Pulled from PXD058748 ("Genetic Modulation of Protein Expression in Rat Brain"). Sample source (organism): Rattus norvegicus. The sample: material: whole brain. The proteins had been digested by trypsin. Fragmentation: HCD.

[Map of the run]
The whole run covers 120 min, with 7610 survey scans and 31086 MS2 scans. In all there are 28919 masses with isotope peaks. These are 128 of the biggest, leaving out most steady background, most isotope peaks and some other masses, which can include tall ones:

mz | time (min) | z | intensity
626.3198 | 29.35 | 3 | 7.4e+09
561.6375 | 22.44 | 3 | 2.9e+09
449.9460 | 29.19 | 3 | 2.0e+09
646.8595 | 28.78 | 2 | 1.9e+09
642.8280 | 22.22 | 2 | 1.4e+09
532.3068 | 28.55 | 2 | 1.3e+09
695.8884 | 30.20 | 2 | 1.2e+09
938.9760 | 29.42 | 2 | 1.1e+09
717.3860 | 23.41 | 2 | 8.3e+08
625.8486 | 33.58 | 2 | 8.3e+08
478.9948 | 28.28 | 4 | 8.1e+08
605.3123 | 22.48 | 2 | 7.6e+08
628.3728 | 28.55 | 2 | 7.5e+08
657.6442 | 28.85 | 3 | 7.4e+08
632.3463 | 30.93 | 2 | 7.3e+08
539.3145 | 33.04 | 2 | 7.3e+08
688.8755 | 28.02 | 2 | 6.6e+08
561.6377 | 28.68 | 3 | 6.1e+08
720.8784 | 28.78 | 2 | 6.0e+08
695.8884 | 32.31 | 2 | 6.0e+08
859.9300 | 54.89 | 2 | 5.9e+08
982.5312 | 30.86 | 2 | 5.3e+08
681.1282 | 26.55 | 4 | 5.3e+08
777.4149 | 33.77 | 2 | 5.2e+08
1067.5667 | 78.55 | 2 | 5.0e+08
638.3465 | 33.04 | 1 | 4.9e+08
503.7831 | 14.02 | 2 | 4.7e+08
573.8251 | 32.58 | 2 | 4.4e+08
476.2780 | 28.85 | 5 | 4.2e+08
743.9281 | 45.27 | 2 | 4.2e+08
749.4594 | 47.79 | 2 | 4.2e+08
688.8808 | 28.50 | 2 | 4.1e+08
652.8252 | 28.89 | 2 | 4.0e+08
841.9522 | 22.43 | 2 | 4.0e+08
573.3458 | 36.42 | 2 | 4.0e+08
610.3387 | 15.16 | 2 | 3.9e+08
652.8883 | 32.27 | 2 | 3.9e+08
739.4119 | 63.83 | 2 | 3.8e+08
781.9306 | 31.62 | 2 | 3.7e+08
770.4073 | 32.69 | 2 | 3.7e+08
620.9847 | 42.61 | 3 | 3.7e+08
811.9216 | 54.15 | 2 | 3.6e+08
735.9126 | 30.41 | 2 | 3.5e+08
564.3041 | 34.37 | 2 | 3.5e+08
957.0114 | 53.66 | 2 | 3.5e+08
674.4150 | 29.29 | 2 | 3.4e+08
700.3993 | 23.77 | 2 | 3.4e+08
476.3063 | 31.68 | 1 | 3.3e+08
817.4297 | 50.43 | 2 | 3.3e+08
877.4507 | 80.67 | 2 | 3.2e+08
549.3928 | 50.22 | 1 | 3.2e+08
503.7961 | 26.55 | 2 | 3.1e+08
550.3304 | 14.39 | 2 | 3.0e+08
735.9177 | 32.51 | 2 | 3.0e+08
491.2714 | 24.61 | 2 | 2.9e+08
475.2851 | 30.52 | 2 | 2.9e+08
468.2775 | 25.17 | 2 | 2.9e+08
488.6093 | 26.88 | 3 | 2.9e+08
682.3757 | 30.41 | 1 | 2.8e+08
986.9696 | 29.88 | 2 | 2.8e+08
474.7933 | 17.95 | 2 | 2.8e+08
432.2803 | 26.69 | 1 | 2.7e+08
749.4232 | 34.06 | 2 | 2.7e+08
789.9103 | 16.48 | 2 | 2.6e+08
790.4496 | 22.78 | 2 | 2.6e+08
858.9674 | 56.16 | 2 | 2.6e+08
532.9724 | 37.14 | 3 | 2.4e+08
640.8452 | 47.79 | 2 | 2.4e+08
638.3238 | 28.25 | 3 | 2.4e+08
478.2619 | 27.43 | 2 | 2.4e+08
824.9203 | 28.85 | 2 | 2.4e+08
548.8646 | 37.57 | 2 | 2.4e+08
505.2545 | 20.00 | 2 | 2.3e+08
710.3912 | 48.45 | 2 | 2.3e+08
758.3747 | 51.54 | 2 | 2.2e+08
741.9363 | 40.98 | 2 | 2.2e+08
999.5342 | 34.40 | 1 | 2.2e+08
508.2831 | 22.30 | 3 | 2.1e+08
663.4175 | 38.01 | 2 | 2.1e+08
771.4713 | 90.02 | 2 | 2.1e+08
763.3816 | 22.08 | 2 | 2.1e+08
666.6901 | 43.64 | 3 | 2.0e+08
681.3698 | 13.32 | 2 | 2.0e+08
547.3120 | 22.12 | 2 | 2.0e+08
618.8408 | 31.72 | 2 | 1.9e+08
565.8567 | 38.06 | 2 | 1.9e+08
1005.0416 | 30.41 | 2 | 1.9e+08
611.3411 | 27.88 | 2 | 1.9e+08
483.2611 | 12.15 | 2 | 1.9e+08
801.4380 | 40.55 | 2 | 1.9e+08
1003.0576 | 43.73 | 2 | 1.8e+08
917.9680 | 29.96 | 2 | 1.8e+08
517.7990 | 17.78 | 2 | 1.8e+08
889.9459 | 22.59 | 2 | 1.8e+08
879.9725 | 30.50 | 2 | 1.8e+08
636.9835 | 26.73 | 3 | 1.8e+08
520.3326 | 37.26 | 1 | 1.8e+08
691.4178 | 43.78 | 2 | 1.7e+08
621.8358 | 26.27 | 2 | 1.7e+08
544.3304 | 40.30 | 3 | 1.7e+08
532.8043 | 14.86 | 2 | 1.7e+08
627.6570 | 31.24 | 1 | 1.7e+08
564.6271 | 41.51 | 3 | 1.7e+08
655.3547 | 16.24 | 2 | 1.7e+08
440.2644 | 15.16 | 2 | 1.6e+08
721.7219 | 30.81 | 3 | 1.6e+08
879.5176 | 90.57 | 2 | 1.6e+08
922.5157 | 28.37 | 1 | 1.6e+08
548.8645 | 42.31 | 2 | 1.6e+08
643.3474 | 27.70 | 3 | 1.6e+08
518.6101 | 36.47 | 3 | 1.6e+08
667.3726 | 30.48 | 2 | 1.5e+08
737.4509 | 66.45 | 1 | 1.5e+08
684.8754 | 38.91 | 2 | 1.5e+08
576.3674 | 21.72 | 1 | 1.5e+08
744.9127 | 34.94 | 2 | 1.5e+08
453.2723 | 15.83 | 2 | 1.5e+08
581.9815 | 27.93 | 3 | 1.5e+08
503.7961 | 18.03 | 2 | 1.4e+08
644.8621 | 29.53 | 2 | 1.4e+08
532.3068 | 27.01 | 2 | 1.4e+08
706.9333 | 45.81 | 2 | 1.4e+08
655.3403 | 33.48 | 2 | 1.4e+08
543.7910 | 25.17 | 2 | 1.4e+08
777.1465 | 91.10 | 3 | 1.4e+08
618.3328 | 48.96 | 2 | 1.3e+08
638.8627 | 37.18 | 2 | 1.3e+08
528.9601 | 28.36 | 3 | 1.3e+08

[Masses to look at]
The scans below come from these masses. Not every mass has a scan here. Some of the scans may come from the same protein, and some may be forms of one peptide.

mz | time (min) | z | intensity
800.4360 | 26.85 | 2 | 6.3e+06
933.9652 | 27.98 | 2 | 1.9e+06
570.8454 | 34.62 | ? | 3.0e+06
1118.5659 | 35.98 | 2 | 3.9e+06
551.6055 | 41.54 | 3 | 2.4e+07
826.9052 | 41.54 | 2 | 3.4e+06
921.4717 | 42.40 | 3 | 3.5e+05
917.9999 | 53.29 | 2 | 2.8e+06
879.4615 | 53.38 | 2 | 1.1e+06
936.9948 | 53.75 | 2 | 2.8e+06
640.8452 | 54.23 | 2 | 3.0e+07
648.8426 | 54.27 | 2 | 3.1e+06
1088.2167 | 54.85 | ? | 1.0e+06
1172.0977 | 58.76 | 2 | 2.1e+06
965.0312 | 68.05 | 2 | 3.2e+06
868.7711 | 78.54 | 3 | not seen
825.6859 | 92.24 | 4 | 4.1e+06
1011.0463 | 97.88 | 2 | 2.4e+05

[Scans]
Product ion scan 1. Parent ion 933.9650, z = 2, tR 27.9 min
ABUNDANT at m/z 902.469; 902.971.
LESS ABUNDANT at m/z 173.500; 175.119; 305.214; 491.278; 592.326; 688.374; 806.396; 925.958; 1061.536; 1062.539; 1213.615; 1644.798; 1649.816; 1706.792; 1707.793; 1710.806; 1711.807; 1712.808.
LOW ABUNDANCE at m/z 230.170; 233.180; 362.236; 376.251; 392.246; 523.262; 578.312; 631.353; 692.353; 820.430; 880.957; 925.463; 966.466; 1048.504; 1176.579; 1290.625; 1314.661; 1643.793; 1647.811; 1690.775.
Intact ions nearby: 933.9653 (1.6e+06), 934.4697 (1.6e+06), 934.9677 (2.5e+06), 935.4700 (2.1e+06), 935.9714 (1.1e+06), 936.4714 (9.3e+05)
Peptide: [+304.2071]-SGENNPGSPTVSNFR [near certain, 99%]
Protein: RCG26937 (rCG_26937, A6HLR5)
Peak labels: 175.119 y(1) | 305.214 whole tag | 392.246 b(1) | 523.262 y(4) | 578.312 b(3) | 692.353 b(4) | 806.396 b(5) | 820.430 y(7) | 1061.536 y(10) | 1062.539 y(10) 13C

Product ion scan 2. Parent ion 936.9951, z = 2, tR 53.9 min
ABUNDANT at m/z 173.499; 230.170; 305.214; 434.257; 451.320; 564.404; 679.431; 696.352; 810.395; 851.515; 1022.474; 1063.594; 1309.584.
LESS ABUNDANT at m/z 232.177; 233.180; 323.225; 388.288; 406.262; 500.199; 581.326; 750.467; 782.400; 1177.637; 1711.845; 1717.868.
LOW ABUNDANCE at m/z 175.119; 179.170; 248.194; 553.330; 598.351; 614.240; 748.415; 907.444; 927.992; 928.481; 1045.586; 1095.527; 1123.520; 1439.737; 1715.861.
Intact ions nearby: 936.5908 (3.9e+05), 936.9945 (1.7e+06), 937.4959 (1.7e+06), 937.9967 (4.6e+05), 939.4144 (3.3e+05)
Peptide: [+304.2071]-EFDNPDTADLK[+304.2071] [near certain, 99%]
Protein: RCC1 and BTB domain-containing protein 2 (Rcbtb2, Q6P798)
Peak labels: 305.214 whole tag | 406.262 a(1) | 434.257 b(1) | 451.320 y(1) | 500.199 int. PDTAD | 553.330 a(2) | 564.404 y(2) | 581.326 b(2) | 679.431 y(3) | 696.352 b(3) | 750.467 y(4) | 782.400 a(4) | 810.395 b(4) | 851.515 y(5) | 907.444 b(5) | 927.992 precursor-H2O++ | 928.481 precursor-NH3++ | 1022.474 b(6) | 1045.586 y(7)-H2O | 1063.594 y(7) | 1095.527 a(7) | 1123.520 b(7) | 1177.637 y(8) | 1309.584 b(9) | 1439.737 y(10)

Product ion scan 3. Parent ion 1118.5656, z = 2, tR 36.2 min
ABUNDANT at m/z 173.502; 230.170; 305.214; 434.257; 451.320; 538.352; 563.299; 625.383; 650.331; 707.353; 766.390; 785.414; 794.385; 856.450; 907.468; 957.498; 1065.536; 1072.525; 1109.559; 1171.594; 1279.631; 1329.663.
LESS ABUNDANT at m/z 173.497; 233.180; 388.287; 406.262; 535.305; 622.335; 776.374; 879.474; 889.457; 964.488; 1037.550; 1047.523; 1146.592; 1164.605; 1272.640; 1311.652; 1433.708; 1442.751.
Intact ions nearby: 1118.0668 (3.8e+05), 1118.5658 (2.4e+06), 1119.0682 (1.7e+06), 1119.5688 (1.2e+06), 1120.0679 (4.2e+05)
Peptide: [+304.2071]-EESGSLGTVDTAC[+57.0215]SSK[+304.2071] [near certain, 99%]
Protein: G protein-regulated inducer of neurite outgrowth 1 (Gprin1, A0A8I6AJM0)
Peak labels: 305.214 whole tag | 406.262 a(1) | 434.257 b(1) | 451.320 y(1) | 535.305 a(2) | 538.352 y(2) | 563.299 b(2) | 622.335 a(3) | 625.383 y(3) | 650.331 b(3) | 707.353 b(4) | 766.390 a(5) | 776.374 b(5)-H2O | 785.414 y(4) | 794.385 b(5) | 856.450 y(5) | 879.474 a(6) | 889.457 b(6)-H2O | 907.468 b(6) | 957.498 y(6) | 964.488 b(7) | 1047.523 b(8)-H2O | 1065.536 b(8) | 1072.525 y(7) | 1109.559 precursor-H2O++ | 1146.592 b(9)-H2O | 1164.605 b(9) | 1171.594 y(8) | 1272.640 y(9) | 1279.631 b(10) | 1311.652 y(10)-H2O | 1329.663 y(10) | 1433.708 b(12)-H2O | 1442.751 y(11)

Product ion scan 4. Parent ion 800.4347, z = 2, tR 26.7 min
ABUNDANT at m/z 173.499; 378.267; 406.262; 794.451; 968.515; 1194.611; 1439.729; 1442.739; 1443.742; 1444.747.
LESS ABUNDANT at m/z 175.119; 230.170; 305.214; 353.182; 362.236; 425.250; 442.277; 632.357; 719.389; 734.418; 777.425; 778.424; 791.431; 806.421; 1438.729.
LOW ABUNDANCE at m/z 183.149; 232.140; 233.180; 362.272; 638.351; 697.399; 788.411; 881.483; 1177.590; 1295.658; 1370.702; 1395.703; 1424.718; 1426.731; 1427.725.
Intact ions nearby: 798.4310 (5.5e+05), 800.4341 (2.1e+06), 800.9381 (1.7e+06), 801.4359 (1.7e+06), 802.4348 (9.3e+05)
Peptide: [+304.2071]-TPESSPPGTPIGR [near certain, 99%]
Protein: Cadherin-6 (Cdh6, F1LQP8)
Peak labels: 175.119 y(1) | 232.140 y(2) | 305.214 whole tag | 353.182 int. PPGT | 378.267 a(1) | 406.262 b(1) | 425.250 y(4)-NH3 | 442.277 y(4) | 632.357 b(3) | 697.399 y(7) | 719.389 b(4) | 777.425 y(8)-NH3 | 778.424 a(5) | 788.411 b(5)-H2O | 791.431 precursor-H2O++ | 794.451 y(8) | 806.421 b(5) | 881.483 y(9) | 968.515 y(10) | 1177.590 y(12)-NH3 | 1194.611 y(12)

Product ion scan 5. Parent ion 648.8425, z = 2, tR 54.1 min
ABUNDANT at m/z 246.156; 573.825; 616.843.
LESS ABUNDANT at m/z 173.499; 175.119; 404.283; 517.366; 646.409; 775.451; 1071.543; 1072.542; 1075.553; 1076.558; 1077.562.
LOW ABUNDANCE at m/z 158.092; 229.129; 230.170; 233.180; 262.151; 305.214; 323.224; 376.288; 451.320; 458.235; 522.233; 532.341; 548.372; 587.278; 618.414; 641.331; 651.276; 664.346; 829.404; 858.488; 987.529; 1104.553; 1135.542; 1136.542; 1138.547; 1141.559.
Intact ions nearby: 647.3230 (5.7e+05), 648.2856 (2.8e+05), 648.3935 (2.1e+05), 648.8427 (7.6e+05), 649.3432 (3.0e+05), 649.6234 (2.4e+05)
Peptide: [+304.2071]-VLEEM[+15.9949]EAR [likely, 75%]; else [+304.2071]-VLEEMESR [long shot, 25%]
Different peptides fit this precursor.
Protein: Protein lin-7 homolog A (Lin7a, Q9Z250) (or a close relative), if the peptide is right
Peak labels (best match): 158.092 y(1)-NH3 | 175.119 y(1) | 229.129 y(2)-NH3 | 246.156 y(2) | 305.214 whole tag | 376.288 a(1) | 404.283 b(1) | 458.235 y(4)-CH4SO | 517.366 b(2) | 522.233 y(4) | 587.278 y(5)-CH4SO | 616.843 precursor-CH4SO++ | 618.414 a(3) | 646.409 b(3) | 651.276 y(5) | 775.451 b(4) | 829.404 y(7)-CH4SO | 858.488 b(5)-CH4SO | 987.529 b(6)-CH4SO | 1104.553 b(7)-H2O

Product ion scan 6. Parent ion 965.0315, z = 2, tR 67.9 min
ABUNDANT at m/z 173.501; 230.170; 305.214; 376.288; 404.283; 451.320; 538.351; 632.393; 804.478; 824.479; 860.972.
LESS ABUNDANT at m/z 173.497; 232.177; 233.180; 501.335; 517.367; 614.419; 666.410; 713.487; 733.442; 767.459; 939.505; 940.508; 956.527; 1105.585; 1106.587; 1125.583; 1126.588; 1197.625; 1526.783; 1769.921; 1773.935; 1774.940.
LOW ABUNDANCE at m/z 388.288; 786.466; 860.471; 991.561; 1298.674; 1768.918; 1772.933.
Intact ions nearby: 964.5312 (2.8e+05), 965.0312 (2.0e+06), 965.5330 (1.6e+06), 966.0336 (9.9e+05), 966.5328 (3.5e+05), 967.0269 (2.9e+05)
Peptide: [+304.2071]-VLDTAWDGTQSK[+304.2071] [near certain, 99%]
Protein: Spectrin beta chain, non-erythrocytic 2 (Sptbn2, Q9QWN8)
Peak labels: 305.214 whole tag | 376.288 a(1) | 404.283 b(1) | 451.320 y(1) | 517.367 b(2) | 538.351 y(2) | 632.393 b(3) | 666.410 y(3) | 733.442 b(4) | 767.459 y(4) | 786.466 b(5)-H2O | 804.478 b(5) | 824.479 y(5) | 939.505 y(6) | 940.508 y(6) 13C | 956.527 precursor-NH3++ | 1105.585 b(7) | 1106.587 b(7) 13C | 1125.583 y(7) | 1126.588 y(7) 13C

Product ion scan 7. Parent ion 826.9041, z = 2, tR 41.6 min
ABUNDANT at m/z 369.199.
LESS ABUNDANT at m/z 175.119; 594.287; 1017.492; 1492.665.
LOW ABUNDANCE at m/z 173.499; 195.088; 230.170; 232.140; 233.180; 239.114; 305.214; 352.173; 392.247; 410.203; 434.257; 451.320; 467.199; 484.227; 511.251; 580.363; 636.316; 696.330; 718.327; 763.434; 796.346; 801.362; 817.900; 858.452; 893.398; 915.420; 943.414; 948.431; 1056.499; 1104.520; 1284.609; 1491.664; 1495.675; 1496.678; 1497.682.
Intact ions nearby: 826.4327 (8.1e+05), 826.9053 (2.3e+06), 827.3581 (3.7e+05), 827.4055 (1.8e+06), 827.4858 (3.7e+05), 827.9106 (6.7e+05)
Peptide: [+304.2071]-SEDC[+57.0215]FILDHGR [near certain, 99%]
Protein: Gelsolin (Gsn, Q68FP1)
Peak labels: 175.119 y(1) | 195.088 int. HG | 232.140 y(2) | 305.214 whole tag | 352.173 y(3)-NH3 | 369.199 y(3) | 392.247 b(1) | 467.199 y(4)-NH3 | 484.227 y(4) | 636.316 b(3) | 796.346 b(4) | 817.900 precursor-H2O++ | 915.420 a(5) | 943.414 b(5) | 1017.492 y(8) | 1056.499 b(6) | 1284.609 b(8)

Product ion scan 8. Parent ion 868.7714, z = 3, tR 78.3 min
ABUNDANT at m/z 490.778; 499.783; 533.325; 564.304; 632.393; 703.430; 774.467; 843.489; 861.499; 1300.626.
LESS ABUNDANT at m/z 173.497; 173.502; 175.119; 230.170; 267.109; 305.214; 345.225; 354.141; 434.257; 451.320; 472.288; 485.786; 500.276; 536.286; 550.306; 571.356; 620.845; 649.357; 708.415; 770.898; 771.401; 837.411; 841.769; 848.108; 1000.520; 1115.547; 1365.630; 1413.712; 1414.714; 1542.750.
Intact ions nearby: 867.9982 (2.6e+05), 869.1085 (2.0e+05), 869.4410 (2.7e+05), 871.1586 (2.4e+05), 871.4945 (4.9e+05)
Peptide: [+304.2071]-EVVAASHELGQDYEHVTM[+15.9949]LR [near certain, 99%]
Protein: Spectrin beta chain, non-erythrocytic 2 (Sptbn2, Q9QWN8)
Peak labels: 175.119 y(1) | 267.109 int. HE | 305.214 whole tag | 354.141 int. SHE | 434.257 b(1) | 472.288 y(4)-CH4SO | 490.778 b(7)-H2O++ | 499.783 b(7)++ | 533.325 b(2) | 536.286 y(4) | 564.304 b(8)++ | 571.356 y(5)-CH4SO | 620.845 b(9)++ | 632.393 b(3) | 649.357 b(10)++ | 703.430 b(4) | 708.415 y(6)-CH4SO | 770.898 b(12)++ | 771.401 b(12)++ 13C | 774.467 b(5) | 843.489 b(6)-H2O | 861.499 b(6) | 1000.520 y(8)-CH4SO | 1115.547 y(9)-CH4SO | 1300.626 y(11)-CH4SO | 1413.712 y(12)-CH4SO | 1414.714 y(12)-CH4SO 13C | 1542.750 y(13)-CH4SO

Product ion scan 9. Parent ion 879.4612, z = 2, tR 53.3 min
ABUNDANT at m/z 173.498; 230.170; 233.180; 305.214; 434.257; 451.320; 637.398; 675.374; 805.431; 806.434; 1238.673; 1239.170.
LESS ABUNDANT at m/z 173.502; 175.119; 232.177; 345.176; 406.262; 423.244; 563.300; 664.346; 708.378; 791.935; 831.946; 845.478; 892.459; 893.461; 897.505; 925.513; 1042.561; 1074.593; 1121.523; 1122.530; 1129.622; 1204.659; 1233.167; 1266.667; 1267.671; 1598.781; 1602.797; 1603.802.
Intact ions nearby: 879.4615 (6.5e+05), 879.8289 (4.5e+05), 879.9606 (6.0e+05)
Peptide: [+304.2071]-EETLDNDWK[+304.2071] [near certain, 99%]
Protein: Aminopeptidase (Enpep, A0A0G2JTI8)
Peak labels: 305.214 whole tag | 406.262 a(1) | 434.257 b(1) | 451.320 y(1) | 563.300 b(2) | 637.398 y(2) | 664.346 b(3) | 892.459 b(5) | 1121.523 b(7) | 1122.530 b(7) 13C

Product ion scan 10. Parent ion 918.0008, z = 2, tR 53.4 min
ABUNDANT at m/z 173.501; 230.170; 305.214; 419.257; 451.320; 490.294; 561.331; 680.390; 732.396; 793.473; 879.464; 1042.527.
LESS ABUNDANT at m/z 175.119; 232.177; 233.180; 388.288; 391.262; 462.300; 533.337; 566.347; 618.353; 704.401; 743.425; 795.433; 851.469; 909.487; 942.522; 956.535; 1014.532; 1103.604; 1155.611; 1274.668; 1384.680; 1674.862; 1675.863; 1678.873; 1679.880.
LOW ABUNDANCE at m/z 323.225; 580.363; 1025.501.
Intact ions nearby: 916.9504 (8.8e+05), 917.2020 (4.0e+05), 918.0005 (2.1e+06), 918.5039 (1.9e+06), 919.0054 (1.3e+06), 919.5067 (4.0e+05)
Peptide: [+304.2071]-NAAGNFYINDK[+304.2071] [near certain, 99%]
Protein: Delta-1-pyrroline-5-carboxylate dehydrogenase, mitochondrial (Aldh4a1, P0C2X9)
Peak labels: 305.214 whole tag | 391.262 a(1) | 419.257 b(1) | 451.320 y(1) | 462.300 a(2) | 490.294 b(2) | 533.337 a(3) | 561.331 b(3) | 566.347 y(2) | 618.353 b(4) | 680.390 y(3) | 704.401 a(5) | 732.396 b(5) | 793.473 y(4) | 851.469 a(6) | 879.464 b(6) | 909.487 precursor-NH3++ | 956.535 y(5) | 1014.532 a(7) | 1025.501 b(7)-NH3 | 1042.527 b(7) | 1103.604 y(6) | 1155.611 b(8) | 1274.668 y(8) | 1384.680 b(10)

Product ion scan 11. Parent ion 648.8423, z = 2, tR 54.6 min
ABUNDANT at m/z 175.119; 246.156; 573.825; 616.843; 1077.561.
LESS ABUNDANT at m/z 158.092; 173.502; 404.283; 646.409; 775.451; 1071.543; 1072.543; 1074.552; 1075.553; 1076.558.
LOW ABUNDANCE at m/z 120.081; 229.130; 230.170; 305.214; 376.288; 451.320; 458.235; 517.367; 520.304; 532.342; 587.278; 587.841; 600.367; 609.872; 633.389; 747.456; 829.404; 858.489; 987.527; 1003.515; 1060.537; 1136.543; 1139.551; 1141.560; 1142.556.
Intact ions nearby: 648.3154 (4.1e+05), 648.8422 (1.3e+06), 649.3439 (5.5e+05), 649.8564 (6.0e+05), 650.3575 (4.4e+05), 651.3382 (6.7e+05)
Peptide: [+304.2071]-VLEEM[+15.9949]EAR [near certain, 99%]
Protein: Protein lin-7 homolog A (Lin7a, Q9Z250) (or a close relative)
Peak labels: 158.092 y(1)-NH3 | 175.119 y(1) | 229.130 y(2)-NH3 | 246.156 y(2) | 305.214 whole tag | 376.288 a(1) | 404.283 b(1) | 458.235 y(4)-CH4SO | 517.367 b(2) | 587.278 y(5)-CH4SO | 616.843 precursor-CH4SO++ | 646.409 b(3) | 747.456 a(4) | 775.451 b(4) | 829.404 y(7)-CH4SO | 858.489 b(5)-CH4SO | 987.527 b(6)-CH4SO

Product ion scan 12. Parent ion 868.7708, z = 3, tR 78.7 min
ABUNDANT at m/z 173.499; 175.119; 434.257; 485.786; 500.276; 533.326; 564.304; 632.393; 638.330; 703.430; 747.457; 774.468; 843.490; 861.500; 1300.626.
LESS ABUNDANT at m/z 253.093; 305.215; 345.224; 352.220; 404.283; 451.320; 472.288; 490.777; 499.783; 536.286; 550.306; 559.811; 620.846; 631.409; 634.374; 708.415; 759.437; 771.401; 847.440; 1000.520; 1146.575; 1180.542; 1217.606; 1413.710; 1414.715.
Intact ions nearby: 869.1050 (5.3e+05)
Same precursor as scan 8 and at about the same time. Shared peaks include scan 8's b(4), b(5), b(6), b(7)++, b(8)++, b(9)++, y(1) and y(4).
Peptide: [+304.2071]-EVVAASHELGQDYEHVTM[+15.9949]LR [near certain, 99%]
Protein: Spectrin beta chain, non-erythrocytic 2 (Sptbn2, Q9QWN8)
Peak labels: 175.119 y(1) | 305.215 whole tag | 434.257 b(1) | 472.288 y(4)-CH4SO | 490.777 b(7)-H2O++ | 499.783 b(7)++ | 533.326 b(2) | 536.286 y(4) | 564.304 b(8)++ | 620.846 b(9)++ | 632.393 b(3) | 703.430 b(4) | 708.415 y(6)-CH4SO | 774.468 b(5) | 843.490 b(6)-H2O | 847.440 precursor-CH4SO+++ | 861.500 b(6) | 1000.520 y(8)-CH4SO | 1300.626 y(11)-CH4SO | 1413.710 y(12)-CH4SO | 1414.715 y(12)-CH4SO 13C

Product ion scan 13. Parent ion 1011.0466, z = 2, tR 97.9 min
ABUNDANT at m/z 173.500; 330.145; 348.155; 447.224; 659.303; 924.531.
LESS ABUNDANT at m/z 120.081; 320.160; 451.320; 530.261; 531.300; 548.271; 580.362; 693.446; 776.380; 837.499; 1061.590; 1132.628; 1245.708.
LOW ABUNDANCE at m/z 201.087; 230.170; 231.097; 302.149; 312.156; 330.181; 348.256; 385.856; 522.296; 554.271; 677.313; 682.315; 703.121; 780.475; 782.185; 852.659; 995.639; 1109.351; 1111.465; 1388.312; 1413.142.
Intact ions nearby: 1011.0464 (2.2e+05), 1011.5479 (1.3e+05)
Peptide: [+42.0106]-ASFVTEVLAHSGSLEK[+304.2071] [near certain, 99%]
Protein: Centromere/kinetochore protein zw10 homolog (Zw10, Q4V8C2)
Peak labels: 120.081 Imm-F | 201.087 b(2) | 231.097 int. TE | 320.160 a(3) | 330.145 b(3)-H2O | 348.155 b(3) | 447.224 b(4) | 451.320 y(1) | 530.261 b(5)-H2O | 548.271 b(5) | 580.362 y(2) | 659.303 b(6)-H2O | 677.313 b(6) | 693.446 y(3) | 776.380 b(7) | 780.475 y(4) | 837.499 y(5) | 924.531 y(6) | 1061.590 y(7) | 1132.628 y(8) | 1245.708 y(9)

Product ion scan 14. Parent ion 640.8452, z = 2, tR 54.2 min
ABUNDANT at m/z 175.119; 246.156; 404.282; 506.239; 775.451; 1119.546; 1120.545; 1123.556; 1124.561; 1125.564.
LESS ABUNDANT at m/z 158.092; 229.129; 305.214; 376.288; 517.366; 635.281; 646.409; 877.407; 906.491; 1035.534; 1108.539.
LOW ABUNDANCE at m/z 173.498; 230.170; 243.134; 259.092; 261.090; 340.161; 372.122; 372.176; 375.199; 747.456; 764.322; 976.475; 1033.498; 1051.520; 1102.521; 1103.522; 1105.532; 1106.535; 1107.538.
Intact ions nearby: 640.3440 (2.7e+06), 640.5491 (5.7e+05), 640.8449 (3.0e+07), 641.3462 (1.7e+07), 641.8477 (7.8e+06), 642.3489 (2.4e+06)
Compared with scan 11, the neutral mass is about 15.99 Da lighter. Shared peaks include that scan's b(1), b(2), b(3), b(4), y(1) and y(2).
Peptide: [+304.2071]-VLEEMEAR [near certain, 99%]
Protein: Protein lin-7 homolog A (Lin7a, Q9Z250) (or a close relative)
Peak labels: 158.092 y(1)-NH3 | 175.119 y(1) | 229.129 y(2)-NH3 | 243.134 int. LE | 246.156 y(2) | 259.092 int. EE | 261.090 int. EM | 305.214 whole tag | 372.176 int. LEE | 375.199 y(3) | 376.288 a(1) | 404.282 b(1) | 506.239 y(4) | 517.366 b(2) | 635.281 y(5) | 646.409 b(3) | 747.456 a(4) | 764.322 y(6) | 775.451 b(4) | 877.407 y(7) | 906.491 b(5) | 1035.534 b(6)

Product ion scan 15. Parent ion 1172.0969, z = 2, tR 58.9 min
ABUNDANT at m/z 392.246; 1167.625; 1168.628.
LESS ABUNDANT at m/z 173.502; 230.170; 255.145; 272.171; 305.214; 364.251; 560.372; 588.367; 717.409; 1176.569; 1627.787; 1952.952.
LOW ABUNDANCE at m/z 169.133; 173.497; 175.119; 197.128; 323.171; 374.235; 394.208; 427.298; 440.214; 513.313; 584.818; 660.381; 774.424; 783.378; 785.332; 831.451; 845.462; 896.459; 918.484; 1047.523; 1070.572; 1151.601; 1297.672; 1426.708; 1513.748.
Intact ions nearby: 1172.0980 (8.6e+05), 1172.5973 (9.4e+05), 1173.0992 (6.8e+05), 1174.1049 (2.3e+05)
Peptide: [+304.2071]-SPVENSEEPPQANFGAIPR [near certain, 99%]
Protein: Mitochondrial antiviral-signaling protein (Mavs, Q66HG9)
Peak labels: 169.133 int. PV-CO | 175.119 y(1) | 197.128 int. PV | 255.145 y(2)-NH3 | 272.171 y(2) | 305.214 whole tag | 323.171 int. PPQ | 364.251 a(1) | 392.246 b(1) | 394.208 int. PPQA | 440.214 int. PVEN | 513.313 y(5) | 560.372 a(3) | 588.367 b(3) | 660.381 y(6) | 717.409 b(4) | 774.424 y(7) | 831.451 b(5) | 845.462 y(8) | 918.484 b(6) | 1047.523 b(7) | 1070.572 y(10) | 1167.625 y(11) | 1168.628 y(11) 13C | 1176.569 b(8)

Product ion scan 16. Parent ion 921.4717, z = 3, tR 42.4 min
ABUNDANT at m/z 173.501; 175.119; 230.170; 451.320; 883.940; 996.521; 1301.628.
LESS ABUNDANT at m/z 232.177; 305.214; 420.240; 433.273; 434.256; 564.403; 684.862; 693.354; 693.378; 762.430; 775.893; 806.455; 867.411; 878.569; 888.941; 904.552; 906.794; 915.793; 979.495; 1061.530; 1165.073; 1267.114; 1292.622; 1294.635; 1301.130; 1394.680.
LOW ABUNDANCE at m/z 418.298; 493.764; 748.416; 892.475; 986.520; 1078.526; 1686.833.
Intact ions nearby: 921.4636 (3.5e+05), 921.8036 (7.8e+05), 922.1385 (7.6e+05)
Peptide: [+304.2071]-ENTVTHPERPWDQGGITHLDR [very likely, 90%]
Protein: Protein O-linked-mannose beta-1,4-N-acetylglucosaminyltransferase 2 (Pomgnt2, Q5NDF0)
Peak labels: 175.119 y(1) | 305.214 whole tag | 434.256 b(1) | 493.764 b(6)++ | 684.862 b(9)++ | 748.416 b(4) | 775.893 y(13)++ | 883.940 b(12)++ | 888.941 y(15)++ | 915.793 precursor-NH3+++ | 979.495 y(9)-NH3 | 986.520 b(6) | 996.521 y(9) | 1061.530 b(16)++ | 1165.073 y(20)++ | 1294.635 b(20)++ | 1394.680 y(12)

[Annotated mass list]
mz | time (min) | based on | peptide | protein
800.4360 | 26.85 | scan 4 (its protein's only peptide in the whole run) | [+304.2071]-TPESSPPGTPIGR | Cdh6 (rests on one peptide)
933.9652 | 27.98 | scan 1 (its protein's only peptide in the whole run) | [+304.2071]-SGENNPGSPTVSNFR | RCG26937 (A6HLR5) (rests on one peptide)
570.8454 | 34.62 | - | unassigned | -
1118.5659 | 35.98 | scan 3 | [+304.2071]-EESGSLGTVDTAC[+57.0215]SSK[+304.2071] | Gprin1
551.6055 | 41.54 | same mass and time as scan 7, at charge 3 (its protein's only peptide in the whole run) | [+304.2071]-SEDC[+57.0215]FILDHGR | Gsn (rests on one peptide)
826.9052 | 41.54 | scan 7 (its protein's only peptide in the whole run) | [+304.2071]-SEDC[+57.0215]FILDHGR | Gsn (rests on one peptide)
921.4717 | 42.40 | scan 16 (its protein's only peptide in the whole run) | [+304.2071]-ENTVTHPERPWDQGGITHLDR | Pomgnt2 (rests on one peptide)
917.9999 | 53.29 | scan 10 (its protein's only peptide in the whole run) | [+304.2071]-NAAGNFYINDK[+304.2071] | Aldh4a1 (rests on one peptide)
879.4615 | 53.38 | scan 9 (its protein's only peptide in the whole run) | [+304.2071]-EETLDNDWK[+304.2071] | Enpep (rests on one peptide)
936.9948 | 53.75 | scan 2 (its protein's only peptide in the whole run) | [+304.2071]-EFDNPDTADLK[+304.2071] | Rcbtb2 (rests on one peptide)
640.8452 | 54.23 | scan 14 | [+304.2071]-VLEEMEAR | Lin7a (or a close relative)
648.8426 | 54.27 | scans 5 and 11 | [+304.2071]-VLEEM[+15.9949]EAR | Lin7a (or a close relative)
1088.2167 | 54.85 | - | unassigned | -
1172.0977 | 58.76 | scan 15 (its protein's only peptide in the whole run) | [+304.2071]-SPVENSEEPPQANFGAIPR | Mavs (rests on one peptide)
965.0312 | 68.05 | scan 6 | [+304.2071]-VLDTAWDGTQSK[+304.2071] | Sptbn2
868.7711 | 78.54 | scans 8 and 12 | [+304.2071]-EVVAASHELGQDYEHVTM[+15.9949]LR | Sptbn2
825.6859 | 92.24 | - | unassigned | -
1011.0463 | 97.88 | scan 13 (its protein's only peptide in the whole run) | [+42.0106]-ASFVTEVLAHSGSLEK[+304.2071] | Zw10 (rests on one peptide)

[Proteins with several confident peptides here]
- Scans 6, 8 and 12: 2 peptides of Spectrin beta chain, non-erythrocytic 2 (Sptbn2, Q9QWN8). These scans cover residues 1714-1733 and 2118-2129 of its 2388 residues.